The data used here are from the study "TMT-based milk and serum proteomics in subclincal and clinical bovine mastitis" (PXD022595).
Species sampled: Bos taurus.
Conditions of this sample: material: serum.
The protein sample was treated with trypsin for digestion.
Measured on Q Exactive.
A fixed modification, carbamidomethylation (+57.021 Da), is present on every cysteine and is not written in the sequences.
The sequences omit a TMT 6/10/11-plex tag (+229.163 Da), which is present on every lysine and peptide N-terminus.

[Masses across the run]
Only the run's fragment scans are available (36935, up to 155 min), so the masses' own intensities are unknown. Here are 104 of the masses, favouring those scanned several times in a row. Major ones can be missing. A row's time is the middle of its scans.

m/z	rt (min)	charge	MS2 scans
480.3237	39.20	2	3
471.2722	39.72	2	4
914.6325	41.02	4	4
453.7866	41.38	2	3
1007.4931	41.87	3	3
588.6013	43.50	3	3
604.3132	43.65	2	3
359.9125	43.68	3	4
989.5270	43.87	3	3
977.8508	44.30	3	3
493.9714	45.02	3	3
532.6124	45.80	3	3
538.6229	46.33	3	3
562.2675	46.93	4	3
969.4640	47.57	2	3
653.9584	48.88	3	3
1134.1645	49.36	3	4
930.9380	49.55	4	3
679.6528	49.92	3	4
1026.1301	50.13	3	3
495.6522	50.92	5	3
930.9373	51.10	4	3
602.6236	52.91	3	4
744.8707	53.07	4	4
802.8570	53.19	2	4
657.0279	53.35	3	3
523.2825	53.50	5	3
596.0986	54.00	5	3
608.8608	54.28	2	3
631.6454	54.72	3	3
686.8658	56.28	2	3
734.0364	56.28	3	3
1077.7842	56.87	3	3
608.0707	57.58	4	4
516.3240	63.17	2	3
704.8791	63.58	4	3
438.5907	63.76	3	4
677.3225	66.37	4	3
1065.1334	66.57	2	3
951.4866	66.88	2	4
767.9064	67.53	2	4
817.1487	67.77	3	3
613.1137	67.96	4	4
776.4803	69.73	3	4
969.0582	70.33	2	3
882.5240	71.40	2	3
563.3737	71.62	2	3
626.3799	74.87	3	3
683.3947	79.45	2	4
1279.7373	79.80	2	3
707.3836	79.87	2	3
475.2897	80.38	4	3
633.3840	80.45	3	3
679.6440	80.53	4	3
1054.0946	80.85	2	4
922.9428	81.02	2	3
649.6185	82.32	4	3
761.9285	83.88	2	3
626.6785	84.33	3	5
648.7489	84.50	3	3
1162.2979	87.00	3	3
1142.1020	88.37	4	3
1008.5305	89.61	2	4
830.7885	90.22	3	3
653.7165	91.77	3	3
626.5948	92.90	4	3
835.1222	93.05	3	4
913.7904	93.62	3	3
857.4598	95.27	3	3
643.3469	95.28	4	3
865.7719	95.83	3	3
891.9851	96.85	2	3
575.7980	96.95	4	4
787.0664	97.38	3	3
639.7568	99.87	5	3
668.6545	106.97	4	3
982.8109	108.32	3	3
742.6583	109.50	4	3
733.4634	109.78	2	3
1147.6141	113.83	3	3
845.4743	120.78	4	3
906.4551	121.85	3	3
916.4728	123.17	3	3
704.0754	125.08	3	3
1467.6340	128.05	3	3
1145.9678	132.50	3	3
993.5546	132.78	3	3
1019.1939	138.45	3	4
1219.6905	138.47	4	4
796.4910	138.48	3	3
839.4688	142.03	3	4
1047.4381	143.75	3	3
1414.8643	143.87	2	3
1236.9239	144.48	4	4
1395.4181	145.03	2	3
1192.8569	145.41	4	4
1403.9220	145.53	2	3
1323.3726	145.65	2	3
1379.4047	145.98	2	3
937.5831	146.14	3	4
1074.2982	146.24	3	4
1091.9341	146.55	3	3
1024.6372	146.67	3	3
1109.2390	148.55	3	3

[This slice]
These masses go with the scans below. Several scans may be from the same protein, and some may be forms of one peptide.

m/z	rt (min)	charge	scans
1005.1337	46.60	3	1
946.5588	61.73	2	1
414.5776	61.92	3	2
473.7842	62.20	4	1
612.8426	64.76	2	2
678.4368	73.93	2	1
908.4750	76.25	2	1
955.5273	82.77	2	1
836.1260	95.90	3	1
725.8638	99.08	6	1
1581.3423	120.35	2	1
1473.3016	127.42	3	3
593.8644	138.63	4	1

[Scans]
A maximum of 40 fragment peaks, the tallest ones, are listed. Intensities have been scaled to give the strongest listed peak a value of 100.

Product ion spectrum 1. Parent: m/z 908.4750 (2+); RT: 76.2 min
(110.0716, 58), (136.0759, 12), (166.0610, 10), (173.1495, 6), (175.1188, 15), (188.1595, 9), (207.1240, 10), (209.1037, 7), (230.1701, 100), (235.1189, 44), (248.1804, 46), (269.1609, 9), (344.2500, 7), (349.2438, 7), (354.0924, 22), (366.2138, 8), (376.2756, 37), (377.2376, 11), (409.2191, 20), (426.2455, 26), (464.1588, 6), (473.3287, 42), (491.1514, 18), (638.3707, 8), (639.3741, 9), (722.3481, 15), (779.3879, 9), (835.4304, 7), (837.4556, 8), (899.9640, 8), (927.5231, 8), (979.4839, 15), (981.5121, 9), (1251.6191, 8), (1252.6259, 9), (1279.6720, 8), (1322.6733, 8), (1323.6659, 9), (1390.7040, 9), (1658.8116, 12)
Peptide: FCGQLGSPLSNPPGR (99%)
Source protein: Complement C1r subcomponent (C1R, A0A3Q1MGP1)
Fragment assignments:
m/z 175.1188: y1
m/z 230.1701: tag ion
m/z 349.2438: a1
m/z 377.2376: b1
m/z 409.2191: y4-NH3
m/z 426.2455: y4
m/z 722.3481: b4
m/z 835.4304: b5
m/z 837.4556: y8
m/z 899.9640: precursor-NH3^2+
m/z 979.4839: b7
m/z 981.5121: y10
m/z 1279.6720: y13
m/z 1390.7040: b11

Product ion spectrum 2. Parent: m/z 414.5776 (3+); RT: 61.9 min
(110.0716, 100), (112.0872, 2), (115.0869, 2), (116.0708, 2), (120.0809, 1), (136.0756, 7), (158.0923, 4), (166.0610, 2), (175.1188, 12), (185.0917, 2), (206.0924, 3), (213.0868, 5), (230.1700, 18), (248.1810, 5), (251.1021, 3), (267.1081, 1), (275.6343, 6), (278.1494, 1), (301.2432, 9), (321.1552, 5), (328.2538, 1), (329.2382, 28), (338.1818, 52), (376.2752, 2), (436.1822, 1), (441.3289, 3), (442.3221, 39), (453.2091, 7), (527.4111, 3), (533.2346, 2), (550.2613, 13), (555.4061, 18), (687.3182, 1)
Peptide: VIIHPDYR (99%)
Source protein: Complement C1r subcomponent (C1R, A0A3Q1MGP1)
Fragment assignments:
m/z 110.0716: immonium H
m/z 112.0872: immonium R-NH3
m/z 136.0756: immonium Y
m/z 158.0923: y1-NH3
m/z 175.1188: y1
m/z 185.0917: internal-PD-CO
m/z 213.0868: internal-PD
m/z 230.1700: tag ion
m/z 275.6343: y4^2+
m/z 301.2432: a1
m/z 321.1552: y2-NH3
m/z 329.2382: b1
m/z 338.1818: y2
m/z 436.1822: y3-NH3
m/z 442.3221: b2
m/z 453.2091: y3
m/z 527.4111: a3
m/z 533.2346: y4-NH3
m/z 550.2613: y4
m/z 555.4061: b3
m/z 687.3182: y5

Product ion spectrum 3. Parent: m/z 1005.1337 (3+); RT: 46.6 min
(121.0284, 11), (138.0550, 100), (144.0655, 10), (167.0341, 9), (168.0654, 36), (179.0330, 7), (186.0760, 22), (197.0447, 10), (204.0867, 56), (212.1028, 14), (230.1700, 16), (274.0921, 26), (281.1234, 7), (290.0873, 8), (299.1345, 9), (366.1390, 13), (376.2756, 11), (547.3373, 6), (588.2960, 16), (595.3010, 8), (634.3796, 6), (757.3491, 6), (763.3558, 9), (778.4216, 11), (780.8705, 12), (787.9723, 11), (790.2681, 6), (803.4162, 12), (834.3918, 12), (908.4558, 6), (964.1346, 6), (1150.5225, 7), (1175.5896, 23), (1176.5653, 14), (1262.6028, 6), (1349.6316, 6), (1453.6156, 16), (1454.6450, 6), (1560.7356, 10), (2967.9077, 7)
Peptide: SATCNASTQSSEPNSSPGNESGSGNK (90%)
Source protein: Acidic mammalian chitinase (CHIA, Q95M17)
Fragment assignments:
m/z 230.1700: tag ion
m/z 281.1234: internal-PNS-H2O
m/z 299.1345: internal-PNS
m/z 376.2756: y1
m/z 547.3373: y3
m/z 588.2960: y10^2+
m/z 634.3796: y4
m/z 763.3558: b5
m/z 778.4216: y6
m/z 780.8705: y14^2+
m/z 834.3918: b6
m/z 1150.5225: b9
m/z 1175.5896: y10
m/z 1262.6028: y11
m/z 1349.6316: y12
m/z 1453.6156: b12
m/z 1560.7356: y14

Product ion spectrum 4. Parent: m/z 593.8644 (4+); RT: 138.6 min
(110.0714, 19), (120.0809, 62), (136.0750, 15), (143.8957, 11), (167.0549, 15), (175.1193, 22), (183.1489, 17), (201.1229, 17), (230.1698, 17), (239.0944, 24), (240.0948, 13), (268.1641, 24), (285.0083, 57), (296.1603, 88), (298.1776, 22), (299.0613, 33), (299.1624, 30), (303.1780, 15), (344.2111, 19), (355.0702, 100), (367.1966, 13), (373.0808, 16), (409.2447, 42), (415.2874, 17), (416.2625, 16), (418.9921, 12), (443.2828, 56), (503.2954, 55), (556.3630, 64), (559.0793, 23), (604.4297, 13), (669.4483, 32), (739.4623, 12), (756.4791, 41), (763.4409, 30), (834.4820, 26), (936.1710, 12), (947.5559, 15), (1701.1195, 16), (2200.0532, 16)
Peptide: NVILSPLSVSIALAFLSLGAR picked at isotope +2 (99%)
Source protein: Serpin A3-1 (SERPINA3-1, Q9TTE1) (or a close relative)
Fragment assignments:
m/z 120.0809: immonium F
m/z 175.1193: y1
m/z 201.1229: internal-LS
m/z 230.1698: tag ion
m/z 298.1776: internal-LSP
m/z 303.1780: y3
m/z 344.2111: b1
m/z 415.2874: a2
m/z 416.2625: y4
m/z 443.2828: b2
m/z 503.2954: y5
m/z 556.3630: b3
m/z 669.4483: b4
m/z 739.4623: b5-NH3
m/z 756.4791: b5
m/z 763.4409: y7
m/z 834.4820: y8
m/z 947.5559: y9

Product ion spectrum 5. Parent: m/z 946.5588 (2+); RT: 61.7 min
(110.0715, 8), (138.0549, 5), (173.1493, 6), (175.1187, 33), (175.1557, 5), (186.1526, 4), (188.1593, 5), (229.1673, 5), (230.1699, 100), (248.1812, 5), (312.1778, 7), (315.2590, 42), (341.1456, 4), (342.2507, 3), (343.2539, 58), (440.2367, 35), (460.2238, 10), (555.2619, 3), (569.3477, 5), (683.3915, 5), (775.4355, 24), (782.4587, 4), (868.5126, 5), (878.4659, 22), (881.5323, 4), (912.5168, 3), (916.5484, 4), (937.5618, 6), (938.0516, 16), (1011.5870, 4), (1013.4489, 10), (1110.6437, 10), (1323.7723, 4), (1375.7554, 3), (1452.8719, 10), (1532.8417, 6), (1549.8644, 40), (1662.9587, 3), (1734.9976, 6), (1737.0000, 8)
Peptide: LPENVVVKDQHR (99%)
Source protein: Serpin A3-1 (SERPINA3-1, Q9TTE1) (or a close relative)
Fragment assignments:
m/z 110.0715: immonium H
m/z 175.1187: y1
m/z 230.1699: tag ion
m/z 312.1778: y2
m/z 315.2590: a1
m/z 341.1456: internal-PEN
m/z 343.2539: b1
m/z 440.2367: y3
m/z 555.2619: y4
m/z 569.3477: b3
m/z 683.3915: b4
m/z 775.4355: y11^2+
m/z 782.4587: b5
m/z 881.5323: b6
m/z 912.5168: y5
m/z 937.5618: precursor-H2O^2+
m/z 938.0516: precursor-NH3^2+
m/z 1011.5870: y6
m/z 1323.7723: y9
m/z 1452.8719: b9
m/z 1532.8417: y11-NH3
m/z 1549.8644: y11

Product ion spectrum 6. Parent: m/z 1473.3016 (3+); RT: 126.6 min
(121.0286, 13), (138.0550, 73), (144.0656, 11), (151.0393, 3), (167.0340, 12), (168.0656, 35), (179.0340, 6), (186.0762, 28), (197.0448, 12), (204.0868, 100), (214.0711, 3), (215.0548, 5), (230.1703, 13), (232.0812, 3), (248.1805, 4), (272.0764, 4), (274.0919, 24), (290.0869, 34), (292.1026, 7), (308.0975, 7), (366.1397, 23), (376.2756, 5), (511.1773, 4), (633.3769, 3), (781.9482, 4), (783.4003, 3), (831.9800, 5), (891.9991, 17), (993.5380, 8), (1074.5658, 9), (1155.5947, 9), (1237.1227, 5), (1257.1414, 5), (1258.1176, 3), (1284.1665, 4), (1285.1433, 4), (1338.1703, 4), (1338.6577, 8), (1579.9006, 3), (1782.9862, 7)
Peptide: FN(HexNAc4Hex7NeuAc2NeuGc1)LTEIQEK picked at isotope +2 (90%)
Source protein: Serpin A3-1 (SERPINA3-1, Q9TTE1) (or a close relative)
Fragment assignments:
m/z 138.0550: ox HexNAc fragment
m/z 144.0656: ox HexNAc fragment
m/z 168.0656: ox HexNAc-2H2O
m/z 186.0762: ox HexNAc-H2O
m/z 204.0868: ox HexNAc
m/z 230.1703: tag ion
m/z 274.0919: ox NeuAc-H2O
m/z 290.0869: ox NeuGc-H2O
m/z 292.1026: ox NeuAc
m/z 308.0975: ox NeuGc
m/z 366.1397: ox HexHexNAc
m/z 376.2756: y1
m/z 633.3769: y3
m/z 891.9991: Y1^2+
m/z 993.5380: Y2^2+
m/z 1074.5658: Y3^2+
m/z 1155.5947: Y4^2+
m/z 1579.9006: Y0
m/z 1782.9862: Y1

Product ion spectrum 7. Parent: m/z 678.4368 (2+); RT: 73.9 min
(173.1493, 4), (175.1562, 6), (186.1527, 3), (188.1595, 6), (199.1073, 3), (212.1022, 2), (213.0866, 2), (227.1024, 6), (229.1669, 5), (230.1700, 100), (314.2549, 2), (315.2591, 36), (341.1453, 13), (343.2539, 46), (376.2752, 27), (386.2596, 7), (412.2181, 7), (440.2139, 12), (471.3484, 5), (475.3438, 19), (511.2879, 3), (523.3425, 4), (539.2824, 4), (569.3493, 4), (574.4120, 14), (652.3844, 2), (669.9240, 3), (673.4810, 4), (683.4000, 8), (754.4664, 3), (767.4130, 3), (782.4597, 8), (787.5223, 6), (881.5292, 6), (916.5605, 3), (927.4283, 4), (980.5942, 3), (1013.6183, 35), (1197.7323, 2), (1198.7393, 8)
Compared with scan 5, the neutral mass is about 536.24 Da lighter. The peaks in common include that scan's b1, b3, b5 and b6. Moved by the same mass: scan 5's y5 to 376.2752 (y1 here), y6 to 475.3438 (y2 here), y9 to 787.5223 (y5 here), y11 to 1013.6183 (y7 here).
Peptide: LPENVVVK (99%)
Source protein: Serpin A3-1 (SERPINA3-1, Q9TTE1) (or a close relative)
Fragment assignments:
m/z 199.1073: internal-PE-CO
m/z 227.1024: internal-PE
m/z 230.1700: tag ion
m/z 315.2591: a1
m/z 341.1453: internal-PEN
m/z 343.2539: b1
m/z 376.2752: y1
m/z 440.2139: internal-PENV
m/z 475.3438: y2
m/z 539.2824: internal-PENVV
m/z 569.3493: b3
m/z 574.4120: y3
m/z 669.9240: precursor-NH3^2+
m/z 673.4810: y4
m/z 754.4664: a5
m/z 782.4597: b5
m/z 787.5223: y5
m/z 881.5292: b6
m/z 916.5605: y6
m/z 980.5942: b7
m/z 1013.6183: y7

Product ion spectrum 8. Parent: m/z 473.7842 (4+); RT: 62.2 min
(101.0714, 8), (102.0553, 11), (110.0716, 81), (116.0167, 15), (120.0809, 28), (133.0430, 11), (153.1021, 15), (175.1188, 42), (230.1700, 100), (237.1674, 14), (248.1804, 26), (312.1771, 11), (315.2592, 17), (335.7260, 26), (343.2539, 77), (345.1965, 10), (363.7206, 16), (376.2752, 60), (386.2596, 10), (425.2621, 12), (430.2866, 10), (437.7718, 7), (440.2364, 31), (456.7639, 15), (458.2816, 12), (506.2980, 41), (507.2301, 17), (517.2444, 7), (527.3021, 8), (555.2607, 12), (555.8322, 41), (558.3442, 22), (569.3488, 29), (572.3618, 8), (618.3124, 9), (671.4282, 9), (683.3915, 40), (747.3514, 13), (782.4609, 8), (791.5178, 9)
The same neutral mass as scan 5, in a different charge state and at about the same time. Recurring here: that scan's b1, b3, b4, b5, y1, y2, y3 and y4.
Peptide: LPENVVVKDQHR (99%)
Source protein: Serpin A3-1 (SERPINA3-1, Q9TTE1) (or a close relative)
Fragment assignments:
m/z 101.0714: immonium Q
m/z 102.0553: immonium E
m/z 110.0716: immonium H
m/z 175.1188: y1
m/z 230.1700: tag ion
m/z 312.1771: y2
m/z 315.2592: a1
m/z 343.2539: b1
m/z 440.2364: y3
m/z 456.7639: y5^2+
m/z 506.2980: y6^2+
m/z 555.2607: y4
m/z 555.8322: y7^2+
m/z 569.3488: b3
m/z 572.3618: internal-VKD
m/z 671.4282: internal-VVKD
m/z 683.3915: b4
m/z 782.4609: b5

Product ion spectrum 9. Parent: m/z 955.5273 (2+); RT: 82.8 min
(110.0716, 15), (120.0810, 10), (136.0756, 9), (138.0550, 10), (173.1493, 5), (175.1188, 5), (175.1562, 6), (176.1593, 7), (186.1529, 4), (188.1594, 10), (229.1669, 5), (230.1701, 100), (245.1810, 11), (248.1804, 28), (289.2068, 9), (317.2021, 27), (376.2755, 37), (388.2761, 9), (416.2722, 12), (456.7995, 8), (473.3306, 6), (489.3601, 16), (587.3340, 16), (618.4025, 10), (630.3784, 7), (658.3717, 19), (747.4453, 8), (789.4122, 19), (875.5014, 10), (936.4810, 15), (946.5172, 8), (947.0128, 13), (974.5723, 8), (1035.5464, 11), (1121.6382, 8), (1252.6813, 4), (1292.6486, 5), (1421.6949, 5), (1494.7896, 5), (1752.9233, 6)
Peptide: SVGNAMFVQEELK (99%)
Source protein: Serpin A3-1 (SERPINA3-1, Q9TTE1) (or a close relative)
Fragment assignments:
m/z 120.0810: immonium F
m/z 230.1701: tag ion
m/z 289.2068: a1
m/z 317.2021: b1
m/z 376.2755: y1
m/z 388.2761: a2
m/z 416.2722: b2
m/z 489.3601: y2
m/z 587.3340: b4
m/z 618.4025: y3
m/z 630.3784: a5
m/z 658.3717: b5
m/z 747.4453: y4
m/z 789.4122: b6
m/z 875.5014: y5
m/z 936.4810: b7
m/z 946.5172: precursor-H2O^2+
m/z 947.0128: precursor-NH3^2+
m/z 974.5723: y6
m/z 1035.5464: b8
m/z 1121.6382: y7
m/z 1252.6813: y8
m/z 1292.6486: b10
m/z 1421.6949: b11
m/z 1494.7896: y11

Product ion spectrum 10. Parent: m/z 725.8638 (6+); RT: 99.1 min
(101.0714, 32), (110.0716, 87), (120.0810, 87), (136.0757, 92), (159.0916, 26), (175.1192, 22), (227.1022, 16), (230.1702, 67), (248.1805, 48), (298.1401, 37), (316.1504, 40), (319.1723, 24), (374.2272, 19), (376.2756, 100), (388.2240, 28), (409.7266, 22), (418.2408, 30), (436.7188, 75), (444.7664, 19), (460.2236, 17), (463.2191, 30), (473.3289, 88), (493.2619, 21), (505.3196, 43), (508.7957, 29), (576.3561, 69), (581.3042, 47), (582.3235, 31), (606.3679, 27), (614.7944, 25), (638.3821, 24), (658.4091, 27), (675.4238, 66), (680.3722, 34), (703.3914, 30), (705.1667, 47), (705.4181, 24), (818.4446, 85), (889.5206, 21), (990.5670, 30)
Peptide: GHTLHLQFLEPFEIDDHQQIHCPYDQLQVYVSGR picked at isotope +1 (85%); else something else (15%)
Source protein: Complement C1r subcomponent (C1R, A0A3Q1MGP1)
Fragment assignments:
m/z 101.0714: immonium Q
m/z 110.0716: immonium H
m/z 120.0810: immonium F
m/z 136.0757: immonium Y
m/z 175.1192: y1
m/z 230.1702: tag ion
m/z 319.1723: y3
m/z 388.2240: b5^2+
m/z 418.2408: y4
m/z 444.7664: b6^2+
m/z 508.7957: b7^2+
m/z 581.3042: y5
m/z 582.3235: b8^2+
m/z 638.3821: b4
m/z 680.3722: y6
m/z 703.3914: b10^2+

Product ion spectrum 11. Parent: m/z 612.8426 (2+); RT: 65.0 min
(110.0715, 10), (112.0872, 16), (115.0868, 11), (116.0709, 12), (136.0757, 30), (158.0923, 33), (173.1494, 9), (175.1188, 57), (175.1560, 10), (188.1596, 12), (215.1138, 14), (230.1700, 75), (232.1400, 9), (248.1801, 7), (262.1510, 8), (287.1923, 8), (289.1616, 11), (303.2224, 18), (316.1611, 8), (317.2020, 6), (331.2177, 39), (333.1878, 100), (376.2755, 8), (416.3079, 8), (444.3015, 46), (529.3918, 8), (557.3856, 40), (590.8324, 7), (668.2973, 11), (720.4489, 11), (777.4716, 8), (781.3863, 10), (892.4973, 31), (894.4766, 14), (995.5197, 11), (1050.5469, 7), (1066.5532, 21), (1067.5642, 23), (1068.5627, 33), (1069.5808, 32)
Peptide: TLIYGDGTR (75%); else something else (25%)
Fragment assignments:
m/z 112.0872: immonium R-NH3
m/z 136.0757: immonium Y
m/z 158.0923: y1-NH3
m/z 175.1188: y1
m/z 230.1700: tag ion
m/z 303.2224: a1
m/z 316.1611: y3-NH3
m/z 331.2177: b1
m/z 333.1878: y3
m/z 416.3079: a2
m/z 444.3015: b2
m/z 529.3918: a3
m/z 557.3856: b3
m/z 668.2973: y6
m/z 720.4489: b4
m/z 777.4716: b5
m/z 781.3863: y7
m/z 892.4973: b6

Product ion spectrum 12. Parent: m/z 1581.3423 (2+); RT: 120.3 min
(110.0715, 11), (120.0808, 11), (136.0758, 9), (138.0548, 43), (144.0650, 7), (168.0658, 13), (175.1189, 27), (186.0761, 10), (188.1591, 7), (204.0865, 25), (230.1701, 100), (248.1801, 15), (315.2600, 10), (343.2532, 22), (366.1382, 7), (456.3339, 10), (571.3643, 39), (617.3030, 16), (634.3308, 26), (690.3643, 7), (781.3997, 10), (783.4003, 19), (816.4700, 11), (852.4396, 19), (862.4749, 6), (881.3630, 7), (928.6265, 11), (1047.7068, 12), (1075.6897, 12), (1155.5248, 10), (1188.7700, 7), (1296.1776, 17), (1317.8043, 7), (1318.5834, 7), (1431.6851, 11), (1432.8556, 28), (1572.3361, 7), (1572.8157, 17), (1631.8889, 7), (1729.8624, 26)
Peptide: LLDKFIEDAQVLYSSEAFPTNFR (99%)
Source protein: Serpin A3-1 (SERPINA3-1, Q9TTE1) (or a close relative)
Fragment assignments:
m/z 120.0808: immonium F
m/z 136.0758: immonium Y
m/z 175.1189: y1
m/z 230.1701: tag ion
m/z 315.2600: a1
m/z 343.2532: b1
m/z 456.3339: b2
m/z 571.3643: b3
m/z 617.3030: y5-NH3
m/z 634.3308: y5
m/z 781.3997: y6
m/z 852.4396: y7
m/z 928.6265: b4
m/z 1075.6897: b5
m/z 1155.5248: y10
m/z 1188.7700: b6
m/z 1296.1776: y20^2+
m/z 1317.8043: b7
m/z 1318.5834: y11
m/z 1431.6851: y12
m/z 1432.8556: b8
m/z 1572.3361: precursor-H2O^2+
m/z 1572.8157: precursor-NH3^2+
m/z 1729.8624: y15

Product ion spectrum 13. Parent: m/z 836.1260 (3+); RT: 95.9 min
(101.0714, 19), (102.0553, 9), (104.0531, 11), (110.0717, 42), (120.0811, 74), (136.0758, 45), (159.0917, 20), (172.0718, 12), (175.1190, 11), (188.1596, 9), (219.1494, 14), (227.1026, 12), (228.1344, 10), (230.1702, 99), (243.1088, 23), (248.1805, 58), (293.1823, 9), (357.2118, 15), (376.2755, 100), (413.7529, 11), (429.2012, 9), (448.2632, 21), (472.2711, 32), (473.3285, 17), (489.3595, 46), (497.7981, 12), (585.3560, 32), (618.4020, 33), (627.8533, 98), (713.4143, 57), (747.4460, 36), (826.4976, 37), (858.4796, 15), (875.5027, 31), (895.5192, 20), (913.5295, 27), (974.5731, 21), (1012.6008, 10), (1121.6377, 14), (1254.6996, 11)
Compared with scan 9, the neutral mass is about 596.32 Da heavier. Shared peaks include that scan's y1, y2, y3, y4, y5, y6 and y7. Shifted by that mass: that scan's b1 to 913.5295 (b6 here), b2 to 1012.6008 (b7 here), b5 to 1254.6996 (b10 here).
Peptide: NQLQLSVGNAMFVQEELK (99%)
Source protein: Serpin A3-1 (SERPINA3-1, Q9TTE1) (or a close relative)
Fragment assignments:
m/z 101.0714: immonium Q
m/z 102.0553: immonium E
m/z 104.0531: immonium M
m/z 120.0811: immonium F
m/z 172.0718: internal-GN
m/z 228.1344: internal-VQ
m/z 230.1702: tag ion
m/z 243.1088: internal-GNA
m/z 357.2118: internal-LSVG
m/z 376.2755: y1
m/z 472.2711: b2
m/z 489.3595: y2
m/z 585.3560: b3
m/z 618.4020: y3
m/z 713.4143: b4
m/z 747.4460: y4
m/z 826.4976: b5
m/z 858.4796: y5-NH3
m/z 875.5027: y5
m/z 895.5192: b6-H2O
m/z 913.5295: b6
m/z 974.5731: y6
m/z 1012.6008: b7
m/z 1121.6377: y7
m/z 1254.6996: b10

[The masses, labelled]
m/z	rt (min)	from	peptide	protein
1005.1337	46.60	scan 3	SATCNASTQSSEPNSSPGNESGSGNK	CHIA
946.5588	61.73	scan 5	LPENVVVKDQHR	SERPINA3-1 (or a close relative)
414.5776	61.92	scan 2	VIIHPDYR	C1R
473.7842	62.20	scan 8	LPENVVVKDQHR	SERPINA3-1 (or a close relative)
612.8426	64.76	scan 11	TLIYGDGTR (uncertain)	-
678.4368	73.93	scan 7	LPENVVVK	SERPINA3-1 (or a close relative)
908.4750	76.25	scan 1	FCGQLGSPLSNPPGR	C1R
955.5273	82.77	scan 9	SVGNAMFVQEELK	SERPINA3-1 (or a close relative)
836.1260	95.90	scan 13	NQLQLSVGNAMFVQEELK	SERPINA3-1 (or a close relative)
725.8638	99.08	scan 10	GHTLHLQFLEPFEIDDHQQIHCPYDQLQVYVSGR picked at isotope +1	C1R
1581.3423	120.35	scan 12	LLDKFIEDAQVLYSSEAFPTNFR	SERPINA3-1 (or a close relative)
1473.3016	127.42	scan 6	FN(HexNAc4Hex7NeuAc2NeuGc1)LTEIQEK picked at isotope +2	SERPINA3-1 (or a close relative)
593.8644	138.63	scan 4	NVILSPLSVSIALAFLSLGAR picked at isotope +2	SERPINA3-1 (or a close relative)

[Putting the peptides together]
- Scans 1, 2 and 10: 3 peptides of Complement C1r subcomponent (C1R, A0A3Q1MGP1). These scans cover residues 102-116, 243-276 and 554-561 of its 719 residues.
- Scans 4, 5, 6, 7, 8, 9, 12 and 13: 7 peptides of Serpin A3-1 (SERPINA3-1, Q9TTE1). These scans cover residues 25-36, 66-86, 99-107 and 125-165 of its 411 residues. Each could also come from a close relative.